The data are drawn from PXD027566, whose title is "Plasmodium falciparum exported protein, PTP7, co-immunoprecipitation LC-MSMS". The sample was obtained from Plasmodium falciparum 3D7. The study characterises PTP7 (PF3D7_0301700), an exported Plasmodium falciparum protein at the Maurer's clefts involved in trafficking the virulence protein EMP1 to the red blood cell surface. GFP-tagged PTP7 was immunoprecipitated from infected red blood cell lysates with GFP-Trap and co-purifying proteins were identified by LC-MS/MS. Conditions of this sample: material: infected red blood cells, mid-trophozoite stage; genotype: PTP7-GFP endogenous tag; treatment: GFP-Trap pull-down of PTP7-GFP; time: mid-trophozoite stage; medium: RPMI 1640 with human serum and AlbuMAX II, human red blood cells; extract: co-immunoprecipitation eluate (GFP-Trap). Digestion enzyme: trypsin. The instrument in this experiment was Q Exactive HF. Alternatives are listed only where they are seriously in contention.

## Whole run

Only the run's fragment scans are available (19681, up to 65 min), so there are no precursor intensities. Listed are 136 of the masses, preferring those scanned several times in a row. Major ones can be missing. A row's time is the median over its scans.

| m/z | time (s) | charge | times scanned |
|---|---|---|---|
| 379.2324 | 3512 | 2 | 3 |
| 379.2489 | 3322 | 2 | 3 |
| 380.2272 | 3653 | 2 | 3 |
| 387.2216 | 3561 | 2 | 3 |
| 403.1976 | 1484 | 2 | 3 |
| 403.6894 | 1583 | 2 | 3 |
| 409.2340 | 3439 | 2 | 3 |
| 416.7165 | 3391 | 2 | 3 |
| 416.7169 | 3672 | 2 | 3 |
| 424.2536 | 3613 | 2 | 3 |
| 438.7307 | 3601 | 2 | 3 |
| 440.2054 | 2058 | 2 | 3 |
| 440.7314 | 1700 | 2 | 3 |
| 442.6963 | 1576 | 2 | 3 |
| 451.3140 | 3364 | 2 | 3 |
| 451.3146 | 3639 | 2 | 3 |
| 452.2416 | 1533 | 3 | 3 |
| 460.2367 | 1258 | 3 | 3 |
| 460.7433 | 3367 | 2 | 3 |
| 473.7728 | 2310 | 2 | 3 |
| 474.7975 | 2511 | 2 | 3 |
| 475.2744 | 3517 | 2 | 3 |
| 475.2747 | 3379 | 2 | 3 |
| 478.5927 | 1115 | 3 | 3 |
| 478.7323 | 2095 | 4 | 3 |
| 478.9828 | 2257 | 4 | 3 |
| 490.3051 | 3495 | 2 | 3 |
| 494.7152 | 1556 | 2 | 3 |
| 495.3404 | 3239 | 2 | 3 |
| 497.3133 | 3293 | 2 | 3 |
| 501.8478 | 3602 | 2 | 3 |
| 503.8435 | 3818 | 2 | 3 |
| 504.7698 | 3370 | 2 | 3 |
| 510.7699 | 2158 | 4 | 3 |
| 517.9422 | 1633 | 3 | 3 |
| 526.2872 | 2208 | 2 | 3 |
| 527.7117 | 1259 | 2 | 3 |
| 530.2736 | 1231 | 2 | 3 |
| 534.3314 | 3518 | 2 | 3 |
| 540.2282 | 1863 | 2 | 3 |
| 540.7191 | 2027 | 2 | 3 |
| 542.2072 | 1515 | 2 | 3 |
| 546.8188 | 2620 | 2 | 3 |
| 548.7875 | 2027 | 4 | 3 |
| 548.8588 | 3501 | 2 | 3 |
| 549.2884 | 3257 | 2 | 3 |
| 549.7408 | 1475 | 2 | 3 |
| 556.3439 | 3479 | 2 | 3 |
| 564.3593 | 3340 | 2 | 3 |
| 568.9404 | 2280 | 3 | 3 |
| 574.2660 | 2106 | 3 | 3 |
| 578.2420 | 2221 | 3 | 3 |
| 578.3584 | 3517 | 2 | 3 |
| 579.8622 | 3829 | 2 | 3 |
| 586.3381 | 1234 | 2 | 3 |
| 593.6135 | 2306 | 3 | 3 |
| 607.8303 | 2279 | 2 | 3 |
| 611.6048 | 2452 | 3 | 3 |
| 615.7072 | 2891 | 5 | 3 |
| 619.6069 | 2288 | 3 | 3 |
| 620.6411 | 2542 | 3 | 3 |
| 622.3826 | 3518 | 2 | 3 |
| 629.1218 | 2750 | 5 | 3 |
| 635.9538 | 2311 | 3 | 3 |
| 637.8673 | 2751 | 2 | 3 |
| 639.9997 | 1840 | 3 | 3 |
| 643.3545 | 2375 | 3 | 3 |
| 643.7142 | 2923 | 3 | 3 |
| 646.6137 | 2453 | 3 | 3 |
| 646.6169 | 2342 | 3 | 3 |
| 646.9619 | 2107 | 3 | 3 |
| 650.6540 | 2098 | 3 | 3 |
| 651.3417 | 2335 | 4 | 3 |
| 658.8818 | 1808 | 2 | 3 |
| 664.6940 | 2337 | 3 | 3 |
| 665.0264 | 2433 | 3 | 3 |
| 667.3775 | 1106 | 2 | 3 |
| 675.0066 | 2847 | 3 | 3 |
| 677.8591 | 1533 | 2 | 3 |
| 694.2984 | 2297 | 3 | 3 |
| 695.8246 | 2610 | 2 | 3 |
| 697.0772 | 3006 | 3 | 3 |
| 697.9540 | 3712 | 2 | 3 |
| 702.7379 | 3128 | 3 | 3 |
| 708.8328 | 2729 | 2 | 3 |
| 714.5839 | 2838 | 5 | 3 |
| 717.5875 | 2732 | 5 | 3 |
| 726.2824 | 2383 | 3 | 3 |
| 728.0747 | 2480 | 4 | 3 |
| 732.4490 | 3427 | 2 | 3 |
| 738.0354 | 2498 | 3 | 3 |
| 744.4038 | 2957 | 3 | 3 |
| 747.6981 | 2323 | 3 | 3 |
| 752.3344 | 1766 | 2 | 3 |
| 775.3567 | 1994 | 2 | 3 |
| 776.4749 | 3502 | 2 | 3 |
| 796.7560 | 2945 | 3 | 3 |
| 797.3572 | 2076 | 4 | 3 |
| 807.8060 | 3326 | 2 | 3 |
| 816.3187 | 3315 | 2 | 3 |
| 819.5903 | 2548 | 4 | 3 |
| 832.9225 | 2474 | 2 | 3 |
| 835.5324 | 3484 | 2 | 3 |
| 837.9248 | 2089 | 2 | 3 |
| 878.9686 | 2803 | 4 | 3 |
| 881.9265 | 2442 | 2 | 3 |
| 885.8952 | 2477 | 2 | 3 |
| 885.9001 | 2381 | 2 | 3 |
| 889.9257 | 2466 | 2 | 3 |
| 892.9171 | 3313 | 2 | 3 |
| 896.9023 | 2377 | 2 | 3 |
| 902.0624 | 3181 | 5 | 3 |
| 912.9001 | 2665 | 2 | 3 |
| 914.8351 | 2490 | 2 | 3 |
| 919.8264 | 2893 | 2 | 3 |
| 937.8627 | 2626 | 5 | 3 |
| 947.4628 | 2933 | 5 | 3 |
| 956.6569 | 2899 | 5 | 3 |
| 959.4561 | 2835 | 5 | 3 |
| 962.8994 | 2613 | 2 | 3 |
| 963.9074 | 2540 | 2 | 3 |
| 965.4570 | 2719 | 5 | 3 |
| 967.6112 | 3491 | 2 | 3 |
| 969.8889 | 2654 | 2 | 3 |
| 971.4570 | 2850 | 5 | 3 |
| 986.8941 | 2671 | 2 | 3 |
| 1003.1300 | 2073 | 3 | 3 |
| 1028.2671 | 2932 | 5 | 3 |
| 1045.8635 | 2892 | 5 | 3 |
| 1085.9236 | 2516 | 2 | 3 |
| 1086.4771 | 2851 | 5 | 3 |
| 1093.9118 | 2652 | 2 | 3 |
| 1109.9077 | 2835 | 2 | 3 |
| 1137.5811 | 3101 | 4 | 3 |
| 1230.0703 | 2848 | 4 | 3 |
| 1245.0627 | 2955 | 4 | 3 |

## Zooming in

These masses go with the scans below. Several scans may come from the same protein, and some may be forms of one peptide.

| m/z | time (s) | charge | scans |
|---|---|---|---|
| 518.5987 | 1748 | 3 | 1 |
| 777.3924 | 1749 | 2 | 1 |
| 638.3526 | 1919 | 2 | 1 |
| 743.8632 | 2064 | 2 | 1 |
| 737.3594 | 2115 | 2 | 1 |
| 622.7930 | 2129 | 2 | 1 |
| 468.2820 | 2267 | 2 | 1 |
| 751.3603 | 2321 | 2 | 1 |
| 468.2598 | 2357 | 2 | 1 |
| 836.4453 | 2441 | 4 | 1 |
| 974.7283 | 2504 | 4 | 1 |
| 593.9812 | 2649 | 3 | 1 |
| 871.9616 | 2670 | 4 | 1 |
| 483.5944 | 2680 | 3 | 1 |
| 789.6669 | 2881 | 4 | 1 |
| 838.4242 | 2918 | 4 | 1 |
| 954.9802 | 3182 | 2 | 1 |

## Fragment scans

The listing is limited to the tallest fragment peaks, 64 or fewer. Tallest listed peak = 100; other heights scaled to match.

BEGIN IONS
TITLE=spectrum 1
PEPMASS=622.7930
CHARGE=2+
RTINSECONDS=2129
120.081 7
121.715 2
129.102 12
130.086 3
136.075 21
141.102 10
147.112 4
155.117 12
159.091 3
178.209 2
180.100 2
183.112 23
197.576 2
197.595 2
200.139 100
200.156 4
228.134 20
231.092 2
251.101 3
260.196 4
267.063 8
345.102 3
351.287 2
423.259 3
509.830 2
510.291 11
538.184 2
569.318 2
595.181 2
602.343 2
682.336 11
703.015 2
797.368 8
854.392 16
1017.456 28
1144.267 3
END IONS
Top hit: NIYGN(deam)GDSYLK
Match probability: 0.99
Alternatives: none found
Identified fragments:
129.102 y1-H2O
130.086 y1-NH3
136.075 imm. Y
147.112 y1
200.139 a2
228.134 b2
251.101 SY internal
260.196 y2
345.102 GN(deam)GD internal
423.259 y3
510.291 y4
682.336 y6
797.368 y7
854.392 y8
1017.456 y9

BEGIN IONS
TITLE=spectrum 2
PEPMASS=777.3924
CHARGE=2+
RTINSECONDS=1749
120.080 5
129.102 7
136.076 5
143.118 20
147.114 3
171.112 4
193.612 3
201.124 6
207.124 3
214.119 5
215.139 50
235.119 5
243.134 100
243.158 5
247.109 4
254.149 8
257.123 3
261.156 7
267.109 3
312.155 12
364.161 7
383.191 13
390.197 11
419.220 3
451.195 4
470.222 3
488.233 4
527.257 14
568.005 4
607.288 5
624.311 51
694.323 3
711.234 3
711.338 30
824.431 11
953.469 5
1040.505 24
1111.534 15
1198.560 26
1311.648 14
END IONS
Top hit: IELSASEISPHENK
Match probability: 0.99
Alternatives: none found
Identified fragments:
129.102 y1-H2O
147.114 y1
201.124 LS internal
207.124 PH-CO internal
215.139 a2
235.119 PH internal
243.134 b2
261.156 y2
267.109 HE internal
364.161 PHE internal
390.197 y3
451.195 SPHE internal
527.257 y4
607.288 y5-NH3
624.311 y5
694.323 y6-NH3
711.338 y6
824.431 y7
953.469 y8
1040.505 y9
1111.534 y10
1198.560 y11
1311.648 y12

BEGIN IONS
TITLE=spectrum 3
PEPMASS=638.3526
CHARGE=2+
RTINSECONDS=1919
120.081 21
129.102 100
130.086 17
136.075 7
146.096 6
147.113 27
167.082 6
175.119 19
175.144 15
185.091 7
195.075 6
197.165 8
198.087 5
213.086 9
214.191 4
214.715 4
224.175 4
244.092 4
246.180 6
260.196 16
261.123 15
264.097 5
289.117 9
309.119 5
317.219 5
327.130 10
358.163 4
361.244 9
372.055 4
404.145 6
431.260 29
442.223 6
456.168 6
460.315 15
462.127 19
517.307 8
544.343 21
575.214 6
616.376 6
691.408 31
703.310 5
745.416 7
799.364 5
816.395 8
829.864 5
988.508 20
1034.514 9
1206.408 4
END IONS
Top hit: KINCDEIVTLK
Match probability: 0.99
Alternatives: none found
Identified fragments:
129.102 y1-H2O
130.086 y1-NH3
147.113 y1
214.191 a2
224.175 b2-H2O
260.196 y2
358.163 DEI internal
361.244 y3
460.315 y4
462.127 NCDE internal
703.310 b6
799.364 b7-NH3
816.395 b7
1034.514 y9

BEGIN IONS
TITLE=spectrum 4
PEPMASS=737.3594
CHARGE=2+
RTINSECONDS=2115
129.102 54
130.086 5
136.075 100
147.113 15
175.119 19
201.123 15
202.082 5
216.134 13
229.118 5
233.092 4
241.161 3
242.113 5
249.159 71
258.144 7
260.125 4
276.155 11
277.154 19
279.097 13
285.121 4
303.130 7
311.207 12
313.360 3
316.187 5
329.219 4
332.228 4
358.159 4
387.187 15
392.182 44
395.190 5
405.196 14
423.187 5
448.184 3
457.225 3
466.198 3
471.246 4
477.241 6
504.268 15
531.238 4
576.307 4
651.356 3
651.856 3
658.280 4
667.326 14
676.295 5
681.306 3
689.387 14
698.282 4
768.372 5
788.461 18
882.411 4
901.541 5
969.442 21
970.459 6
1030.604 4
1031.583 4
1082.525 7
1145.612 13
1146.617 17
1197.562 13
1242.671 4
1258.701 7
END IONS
Top hit: IYDISNTYVEEK
Match probability: 0.99
Alternatives: none found
Identified fragments:
129.102 y1-H2O
130.086 y1-NH3
136.075 imm. Y
147.113 y1
201.123 IS internal
202.082 SN internal
229.118 DI internal
249.159 a2
258.144 y2-H2O
276.155 y2
277.154 b2
279.097 YD internal
285.121 SNT-H2O internal
303.130 SNT internal
358.159 VEE internal
387.187 y3-H2O
392.182 b3
405.196 y3
504.268 y4
667.326 y5
768.372 y6
882.411 y7
969.442 y8
970.459 b8
1082.525 y9
1197.562 y10

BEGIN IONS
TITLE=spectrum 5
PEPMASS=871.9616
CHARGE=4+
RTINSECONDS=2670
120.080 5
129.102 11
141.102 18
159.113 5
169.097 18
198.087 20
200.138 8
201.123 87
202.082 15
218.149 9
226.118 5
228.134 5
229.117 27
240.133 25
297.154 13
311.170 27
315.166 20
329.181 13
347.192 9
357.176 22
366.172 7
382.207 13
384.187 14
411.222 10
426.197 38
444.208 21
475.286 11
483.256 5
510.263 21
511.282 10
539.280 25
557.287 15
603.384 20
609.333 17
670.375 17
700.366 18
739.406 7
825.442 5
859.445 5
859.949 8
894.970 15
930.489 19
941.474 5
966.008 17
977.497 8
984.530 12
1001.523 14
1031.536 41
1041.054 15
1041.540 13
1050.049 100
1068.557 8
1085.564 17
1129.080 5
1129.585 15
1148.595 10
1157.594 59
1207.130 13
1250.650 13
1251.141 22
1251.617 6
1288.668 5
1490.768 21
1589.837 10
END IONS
Top hit: DIQSLLSNLSVGSAPAAAAQVTTEKPSEDKKEAK via the M+1 peak
Match probability: 0.99
Alternatives: none found
Identified fragments:
129.102 y1-H2O
141.102 AP-CO internal
169.097 AP internal
200.138 y2-H2O
201.123 a2
202.082 SN internal
218.149 y2
228.134 NL internal
229.117 b2
240.133 APA internal
297.154 LSN-H2O internal
311.170 APAA internal
315.166 LSN internal
329.181 a3
347.192 y3
357.176 b3
382.207 PAAAA internal
426.197 b4-H2O
444.208 b4
475.286 y4
510.263 PAAAAQ internal
539.280 b5-H2O
557.287 b5
603.384 y5
670.375 b6
700.366 y20+++
739.406 b7-H2O
859.445 y15++
859.949 y15++ iso1
894.970 y16++
930.489 y17++
966.008 y18++
984.530 b9
1001.523 y19++
1031.536 y9
1041.054 y20-H2O++
1041.540 y20-NH3++
1050.049 y20++
1085.564 y21++
1129.080 y22++
1129.585 y22++ iso1
1148.595 y23-H2O++
1157.594 y23++
1207.130 y24++
1250.650 y25++
1251.141 y25++ iso1
1288.668 y11
1490.768 y13
1589.837 y14

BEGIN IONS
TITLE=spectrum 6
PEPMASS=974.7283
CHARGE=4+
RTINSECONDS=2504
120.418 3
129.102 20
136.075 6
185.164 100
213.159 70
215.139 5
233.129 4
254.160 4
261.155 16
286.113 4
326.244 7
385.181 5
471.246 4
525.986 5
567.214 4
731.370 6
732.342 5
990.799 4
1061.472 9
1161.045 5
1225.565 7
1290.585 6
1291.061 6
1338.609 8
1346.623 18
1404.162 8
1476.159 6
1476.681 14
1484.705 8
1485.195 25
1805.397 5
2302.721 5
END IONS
Top hit: IVLTDGNNVYILEEVTKNENNNSTMNKDENNINK via the M+2 peak
Match probability: 0.55
Alternatives: none found
Identified fragments:
129.102 y1-H2O
136.075 imm. Y
185.164 a2
213.159 b2
215.139 LT internal
261.155 y2
286.113 GNN internal
326.244 b3
385.181 GNNV internal
471.246 LEEV internal
731.370 y6
1161.045 y20++
1225.565 y21++
1346.623 y23++
1484.705 y25++
1485.195 y25++ iso1

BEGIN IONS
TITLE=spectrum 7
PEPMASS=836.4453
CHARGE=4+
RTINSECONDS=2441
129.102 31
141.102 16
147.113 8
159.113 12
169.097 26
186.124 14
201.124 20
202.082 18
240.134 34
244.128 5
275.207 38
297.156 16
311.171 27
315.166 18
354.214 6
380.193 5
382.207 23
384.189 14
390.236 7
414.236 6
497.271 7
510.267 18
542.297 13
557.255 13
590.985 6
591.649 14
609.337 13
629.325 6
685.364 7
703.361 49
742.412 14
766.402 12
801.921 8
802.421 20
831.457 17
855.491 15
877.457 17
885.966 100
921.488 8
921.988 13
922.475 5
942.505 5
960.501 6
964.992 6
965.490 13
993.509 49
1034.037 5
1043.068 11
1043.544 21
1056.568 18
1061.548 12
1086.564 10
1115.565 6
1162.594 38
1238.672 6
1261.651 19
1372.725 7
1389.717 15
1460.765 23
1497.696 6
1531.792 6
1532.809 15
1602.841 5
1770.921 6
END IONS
Top hit: GKDIQSLLSNLSVGSAPAAAAQVTTEKPSEDKK via the M+2 peak
Match probability: 0.99
Alternatives: none found
Identified fragments:
129.102 y1-H2O
147.113 y1
169.097 b2-NH3
186.124 b2
201.124 SL internal
202.082 SN internal
240.134 APA internal
244.128 KD internal
275.207 y2
311.171 APAA internal
315.166 b6++
382.207 PAAAA internal
390.236 y3
414.236 b4
510.267 PAAAAQ internal
542.297 b5
557.255 PSEDK internal
590.985 y17+++
629.325 b6
703.361 y6
742.412 b7
766.402 y14++
801.921 y15++
802.421 y15++ iso1
831.457 y7
855.491 b8
877.457 y17-NH3++
885.966 y17++
921.488 y18++
921.988 y18++ iso1
960.501 y8
964.992 y19++
965.490 y19++ iso1
993.509 y20++
1034.037 y21-H2O++
1043.544 y9-H2O
1056.568 b10
1061.548 y9
1086.564 y22++
1162.594 y10
1238.672 b12-H2O
1261.651 y11
1389.717 y12
1460.765 y13
1531.792 y14
1532.809 y14 iso1
1602.841 y15
1770.921 y17

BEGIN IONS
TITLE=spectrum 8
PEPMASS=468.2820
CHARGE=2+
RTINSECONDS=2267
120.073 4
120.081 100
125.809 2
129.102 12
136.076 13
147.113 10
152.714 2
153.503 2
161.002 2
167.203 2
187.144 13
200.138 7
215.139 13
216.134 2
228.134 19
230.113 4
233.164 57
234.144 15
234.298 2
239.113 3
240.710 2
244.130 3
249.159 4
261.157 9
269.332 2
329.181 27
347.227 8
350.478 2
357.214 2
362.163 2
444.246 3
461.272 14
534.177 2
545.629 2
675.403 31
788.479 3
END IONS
Top hit: FITINLSK
Match probability: 0.90
Alternatives: none found
Identified fragments:
120.081 imm. F
129.102 y1-H2O
147.113 y1
187.144 IT-CO internal
200.138 IN-CO internal
215.139 IT internal
216.134 y2-H2O
228.134 IN internal
233.164 a2
234.144 y2
261.157 b2
329.181 TIN internal
347.227 y3
444.246 y4-NH3
461.272 y4
675.403 y6
788.479 y7

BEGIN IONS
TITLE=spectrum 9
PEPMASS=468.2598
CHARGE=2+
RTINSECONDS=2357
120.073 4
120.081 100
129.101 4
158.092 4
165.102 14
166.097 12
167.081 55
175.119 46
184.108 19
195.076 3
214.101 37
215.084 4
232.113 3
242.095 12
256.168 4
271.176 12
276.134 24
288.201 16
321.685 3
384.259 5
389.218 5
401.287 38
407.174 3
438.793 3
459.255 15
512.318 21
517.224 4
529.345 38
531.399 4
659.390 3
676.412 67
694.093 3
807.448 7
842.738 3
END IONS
Top hit: QMFQLLR
Match probability: 0.99
Alternatives: none found
Identified fragments:
120.081 imm. F
158.092 y1-NH3
175.119 y1
232.113 a2
242.095 b2-H2O
271.176 y2-NH3
276.134 FQ internal
288.201 y2
384.259 y3-NH3
389.218 FQL internal
401.287 y3
407.174 b3
459.255 parent-H2O++
512.318 y4-NH3
517.224 b4-H2O
529.345 y4
659.390 y5-NH3
676.412 y5
807.448 y6

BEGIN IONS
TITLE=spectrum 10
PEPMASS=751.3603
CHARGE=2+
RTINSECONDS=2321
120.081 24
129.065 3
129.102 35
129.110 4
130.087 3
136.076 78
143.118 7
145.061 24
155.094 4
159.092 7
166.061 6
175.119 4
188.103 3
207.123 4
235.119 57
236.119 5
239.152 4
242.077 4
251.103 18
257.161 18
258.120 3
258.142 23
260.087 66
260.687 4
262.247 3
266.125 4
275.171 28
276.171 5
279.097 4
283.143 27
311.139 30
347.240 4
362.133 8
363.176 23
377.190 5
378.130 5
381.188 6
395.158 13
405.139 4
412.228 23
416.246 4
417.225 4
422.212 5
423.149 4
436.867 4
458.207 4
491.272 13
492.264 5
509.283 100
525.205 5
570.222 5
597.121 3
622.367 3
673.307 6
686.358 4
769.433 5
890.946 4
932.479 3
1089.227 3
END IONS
Top hit: SGDYFYFIPHQK
Match probability: 0.99
Alternatives: none found
Identified fragments:
120.081 imm. F
129.102 y1-H2O
130.087 y1-NH3
136.076 imm. Y
145.061 b2
207.123 PH-CO internal
235.119 PH internal
242.077 b3-H2O
251.103 DY-CO internal
257.161 y2-H2O
258.142 y2-NH3
260.087 b3
266.125 HQ internal
275.171 y2
279.097 DY internal
283.143 YF-CO internal
311.139 YF internal
363.176 PHQ internal
395.158 a4
405.139 b4-H2O
412.228 y3
423.149 b4
458.207 FYF internal
491.272 y4-H2O
509.283 y4
570.222 b5
622.367 y5
769.433 y6

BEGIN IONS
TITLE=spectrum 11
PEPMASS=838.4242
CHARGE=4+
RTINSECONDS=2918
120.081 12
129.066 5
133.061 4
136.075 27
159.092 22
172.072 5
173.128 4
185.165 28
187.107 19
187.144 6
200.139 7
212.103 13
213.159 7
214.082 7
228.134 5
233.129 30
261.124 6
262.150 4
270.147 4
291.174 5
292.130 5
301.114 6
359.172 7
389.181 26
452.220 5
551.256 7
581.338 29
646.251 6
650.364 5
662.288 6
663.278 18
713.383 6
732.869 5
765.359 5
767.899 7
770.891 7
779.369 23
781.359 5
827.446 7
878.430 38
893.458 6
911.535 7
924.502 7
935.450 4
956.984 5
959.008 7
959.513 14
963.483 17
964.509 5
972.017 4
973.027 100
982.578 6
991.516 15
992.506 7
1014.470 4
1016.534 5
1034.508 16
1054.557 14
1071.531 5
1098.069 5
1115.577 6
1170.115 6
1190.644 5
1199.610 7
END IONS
Top hit: unknown

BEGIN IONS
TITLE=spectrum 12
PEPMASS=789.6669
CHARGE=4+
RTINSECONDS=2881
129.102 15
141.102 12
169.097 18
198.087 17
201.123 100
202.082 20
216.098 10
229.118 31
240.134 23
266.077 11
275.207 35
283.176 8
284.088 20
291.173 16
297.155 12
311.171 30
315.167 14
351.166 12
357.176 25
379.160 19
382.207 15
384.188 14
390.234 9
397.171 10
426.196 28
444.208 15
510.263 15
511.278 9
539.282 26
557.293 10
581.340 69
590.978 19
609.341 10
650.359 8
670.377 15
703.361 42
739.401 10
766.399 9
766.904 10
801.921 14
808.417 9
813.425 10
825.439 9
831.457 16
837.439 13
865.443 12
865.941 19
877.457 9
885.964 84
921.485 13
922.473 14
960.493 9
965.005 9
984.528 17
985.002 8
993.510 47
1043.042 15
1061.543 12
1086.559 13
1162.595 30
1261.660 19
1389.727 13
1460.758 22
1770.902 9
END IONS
Top hit: DIQSLLSNLSVGSAPAAAAQVTTEKPSEDKK
Match probability: 0.99
Alternatives: none found
Identified fragments:
129.102 y1-H2O
141.102 AP-CO internal
169.097 AP internal
198.087 QS-H2O internal
201.123 a2
202.082 SN internal
216.098 QS internal
229.118 b2
240.134 APA internal
275.207 y2
297.155 LSN-H2O internal
311.171 APAA internal
315.167 LSN internal
357.176 b3
382.207 PAAAA internal
390.234 y3
426.196 b4-H2O
444.208 b4
510.263 PAAAAQ internal
539.282 b5-H2O
557.293 b5
590.978 y17+++
670.377 b6
703.361 y6
739.401 b7-H2O
766.399 y14++
766.904 y14++ iso1
801.921 y15++
831.457 y7
837.439 y16++
877.457 y17-NH3++
885.964 y17++
921.485 y18++
960.493 y8
965.005 y19++
984.528 b9
985.002 y20-NH3++
993.510 y20++
1043.042 y21++
1061.543 y9
1086.559 y22++
1162.595 y10
1261.660 y11
1389.727 y12
1460.758 y13

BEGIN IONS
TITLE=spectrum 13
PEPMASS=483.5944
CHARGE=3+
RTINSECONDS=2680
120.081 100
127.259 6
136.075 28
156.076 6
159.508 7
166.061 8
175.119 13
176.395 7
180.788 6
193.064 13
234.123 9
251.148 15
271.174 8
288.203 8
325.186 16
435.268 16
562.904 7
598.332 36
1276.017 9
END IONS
Top hit: IHPLNFEYFLR
Match probability: 0.95
Alternatives: none found
Identified fragments:
120.081 imm. F
136.075 imm. Y
175.119 y1
251.148 b2
271.174 y2-NH3
288.203 y2
325.186 PLN internal
435.268 y3
598.332 y4

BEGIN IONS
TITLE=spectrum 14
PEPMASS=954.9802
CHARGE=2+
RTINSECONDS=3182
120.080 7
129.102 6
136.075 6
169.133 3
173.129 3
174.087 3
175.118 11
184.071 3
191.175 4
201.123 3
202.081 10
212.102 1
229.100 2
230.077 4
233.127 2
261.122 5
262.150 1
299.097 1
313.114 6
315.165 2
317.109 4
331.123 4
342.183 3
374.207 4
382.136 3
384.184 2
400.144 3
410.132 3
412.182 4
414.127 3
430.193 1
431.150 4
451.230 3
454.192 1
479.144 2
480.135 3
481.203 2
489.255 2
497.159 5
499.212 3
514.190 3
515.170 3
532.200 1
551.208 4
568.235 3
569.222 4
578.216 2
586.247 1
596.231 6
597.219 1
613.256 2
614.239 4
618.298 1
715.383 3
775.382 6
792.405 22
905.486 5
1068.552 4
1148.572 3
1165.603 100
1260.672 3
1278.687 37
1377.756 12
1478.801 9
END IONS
Top hit: NSN(deam)NTVLPYLPMLFER
Match probability: 0.95
Alternatives: none found
Identified fragments:
120.080 imm. F
136.075 imm. Y
173.129 TV-CO internal
174.087 a2
175.118 y1
184.071 b2-H2O
201.123 TV internal
202.081 b2
229.100 PM internal
230.077 N(deam)N internal
233.127 PY-CO internal
261.122 PY internal
299.097 b3-H2O
313.114 N(deam)NT-H2O internal
315.165 NTV internal
317.109 b3
331.123 N(deam)NT internal
342.183 LPM internal
374.207 LPY internal
414.127 b4-NH3
430.193 N(deam)NTV internal
431.150 b4
451.230 y3
489.255 PMLF internal
514.190 b5-H2O
515.170 b5-NH3
532.200 b5
613.256 b6-H2O
614.239 b6-NH3
618.298 PMLFE internal
715.383 PYLPML internal
775.382 y6-NH3
792.405 y6
905.486 y7
1068.552 y8
1148.572 y9-NH3
1165.603 y9
1260.672 y10-H2O
1278.687 y10
1377.756 y11
1478.801 y12

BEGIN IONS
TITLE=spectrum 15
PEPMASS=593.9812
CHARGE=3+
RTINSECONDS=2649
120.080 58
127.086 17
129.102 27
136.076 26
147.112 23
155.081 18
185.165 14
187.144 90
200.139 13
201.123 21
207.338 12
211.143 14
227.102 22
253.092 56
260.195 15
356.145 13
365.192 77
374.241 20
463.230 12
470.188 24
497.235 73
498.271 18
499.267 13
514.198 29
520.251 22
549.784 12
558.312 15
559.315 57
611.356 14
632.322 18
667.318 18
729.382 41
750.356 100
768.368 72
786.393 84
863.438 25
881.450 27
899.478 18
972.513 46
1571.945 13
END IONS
Top hit: DHPLGFTILGPEENIK
Match probability: 0.99
Alternatives: none found
Identified fragments:
120.080 imm. F
127.086 GP-CO internal
129.102 y1-H2O
147.112 y1
155.081 GP internal
211.143 PL internal
227.102 PE internal
253.092 b2
260.195 y2
356.145 PEE internal
365.192 y6++
374.241 y3
463.230 b4
470.188 PEEN internal
498.271 y9-NH3++
520.251 b5
632.322 y5
667.318 b6
729.382 y6
750.356 b7-H2O
768.368 b7
786.393 y7
863.438 b8-H2O
881.450 b8
899.478 y8

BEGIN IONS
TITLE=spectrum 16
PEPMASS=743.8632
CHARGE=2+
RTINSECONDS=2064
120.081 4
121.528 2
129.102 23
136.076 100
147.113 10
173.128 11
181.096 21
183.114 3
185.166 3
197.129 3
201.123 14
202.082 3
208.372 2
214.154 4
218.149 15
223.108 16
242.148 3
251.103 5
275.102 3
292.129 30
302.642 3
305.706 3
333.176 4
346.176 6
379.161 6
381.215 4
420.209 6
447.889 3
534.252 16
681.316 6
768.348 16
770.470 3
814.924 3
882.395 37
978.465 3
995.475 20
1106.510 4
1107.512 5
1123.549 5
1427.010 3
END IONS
Top hit: LSYQINSFNSDAK
Match probability: 0.99
Alternatives: none found
Identified fragments:
120.081 imm. F
129.102 y1-H2O
136.076 imm. Y
147.113 y1
173.128 a2
183.114 b2-H2O
201.123 b2
202.082 NS internal
214.154 QI-CO internal
218.149 y2
223.108 SY-CO internal
242.148 QI internal
251.103 SY internal
292.129 YQ internal
333.176 y3
346.176 b3-H2O
379.161 SYQ internal
420.209 y4
534.252 y5
681.316 y6
768.348 y7
882.395 y8
995.475 y9
1106.510 y10-NH3
1107.512 y10-NH3 iso1
1123.549 y10

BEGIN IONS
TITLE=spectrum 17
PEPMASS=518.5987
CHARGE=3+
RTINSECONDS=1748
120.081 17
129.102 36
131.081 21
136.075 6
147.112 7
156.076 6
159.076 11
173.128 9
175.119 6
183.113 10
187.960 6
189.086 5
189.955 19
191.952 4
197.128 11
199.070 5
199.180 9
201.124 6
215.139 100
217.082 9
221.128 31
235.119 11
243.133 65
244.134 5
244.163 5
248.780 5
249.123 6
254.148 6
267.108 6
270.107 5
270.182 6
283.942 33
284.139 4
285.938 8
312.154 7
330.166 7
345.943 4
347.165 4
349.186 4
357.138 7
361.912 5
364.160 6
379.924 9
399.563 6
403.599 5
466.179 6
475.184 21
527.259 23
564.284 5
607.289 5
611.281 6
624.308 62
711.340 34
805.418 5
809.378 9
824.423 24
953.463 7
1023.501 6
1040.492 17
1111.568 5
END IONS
The same neutral mass as scan 2, at another charge and at about the same time. Shared peaks include scan 2's b2, y1, y4, y5, y6, y7, y8 and y9.
Top hit: IELSASEISPHENK
Match probability: 0.99
Alternatives: none found
Identified fragments:
129.102 y1-H2O
131.081 y2++
147.112 y1
159.076 SA internal
173.128 LS-CO internal
183.113 LS-H2O internal
189.086 SE-CO internal
199.070 SE-H2O internal
201.124 LS internal
215.139 a2
217.082 SE internal
235.119 PH internal
243.133 b2
267.108 HE internal
312.154 ELS-H2O internal
330.166 ELS internal
347.165 y6-H2O++
364.160 PHE internal
527.259 y4
624.308 y5
711.340 y6
824.423 y7
953.463 y8
1040.492 y9

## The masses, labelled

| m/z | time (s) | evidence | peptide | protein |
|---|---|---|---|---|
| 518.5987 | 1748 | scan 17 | IELSASEISPHENK | CCAAT-box DNA binding protein subunit B (Q8IBT7) |
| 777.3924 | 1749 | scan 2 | IELSASEISPHENK | CCAAT-box DNA binding protein subunit B (Q8IBT7) |
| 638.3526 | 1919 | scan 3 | KINCDEIVTLK | Dolichyl-phosphate-mannose--protein mannosyltransferase, putative (Q8IJT8) |
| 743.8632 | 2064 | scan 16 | LSYQINSFNSDAK | ER membrane protein complex subunit 10 (O96174) |
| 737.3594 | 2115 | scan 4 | IYDISNTYVEEK | ER membrane protein complex subunit 10 (O96174) |
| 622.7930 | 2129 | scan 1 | NIYGN(deam)GDSYLK | ER membrane protein complex subunit 4 (Q8ILB0) |
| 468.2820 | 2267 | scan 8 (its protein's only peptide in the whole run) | FITINLSK | 60S ribosomal protein L31 (Q8I463) (rests on one peptide) |
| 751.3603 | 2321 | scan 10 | SGDYFYFIPHQK | ER membrane protein complex subunit 4 (Q8ILB0) |
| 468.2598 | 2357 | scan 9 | QMFQLLR | CCAAT-box DNA binding protein subunit B (Q8IBT7) |
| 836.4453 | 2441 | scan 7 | GKDIQSLLSNLSVGSAPAAAAQVTTEKPSEDKK via the M+2 peak | 60S acidic ribosomal protein P1, putative (Q8IIX0) |
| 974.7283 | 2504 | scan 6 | IVLTDGNNVYILEEVTKNENNNSTMNKDENNINK via the M+2 peak (uncertain) | CCAAT-box DNA binding protein subunit B (Q8IBT7), if the peptide is right |
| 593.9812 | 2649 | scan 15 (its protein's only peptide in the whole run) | DHPLGFTILGPEENIK | Mitochondrial-processing peptidase subunit beta, putative (Q8I2I2) (rests on one peptide) |
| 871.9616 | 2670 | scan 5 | DIQSLLSNLSVGSAPAAAAQVTTEKPSEDKKEAK via the M+1 peak | 60S acidic ribosomal protein P1, putative (Q8IIX0) |
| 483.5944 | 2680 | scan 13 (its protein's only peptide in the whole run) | IHPLNFEYFLR | N-acetylgalactosaminide beta-1,3-galactosyltransferase (O77361) (rests on one peptide) |
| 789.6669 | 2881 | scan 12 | DIQSLLSNLSVGSAPAAAAQVTTEKPSEDKK | 60S acidic ribosomal protein P1, putative (Q8IIX0) |
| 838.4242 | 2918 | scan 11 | unknown | - |
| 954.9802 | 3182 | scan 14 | NSN(deam)NTVLPYLPMLFER | 60S acidic ribosomal protein P1, putative (Q8IIX0) |

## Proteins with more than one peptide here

- Scans 1 and 10: 2 peptides of ER membrane protein complex subunit 4 (PF3D7_1435400, Q8ILB0). These scans cover residues 32-42 and 169-180 of its 190 residues.
- Scans 2, 9 and 17: 2 peptides of CCAAT-box DNA binding protein subunit B (PF3D7_0716300, Q8IBT7). These scans cover residues 24-37 and 485-491 of its 522 residues. Scan 6 may belong here too.
- Scans 4 and 16: 2 peptides of ER membrane protein complex subunit 10 (PF3D7_0208800, O96174). These scans cover residues 33-45 and 62-73 of its 235 residues.
- Scans 5, 7, 12 and 14: 4 peptides of 60S acidic ribosomal protein P1, putative (PF3D7_1103100, Q8IIX0). These scans cover residues 44-59 and 63-98 of its 118 residues.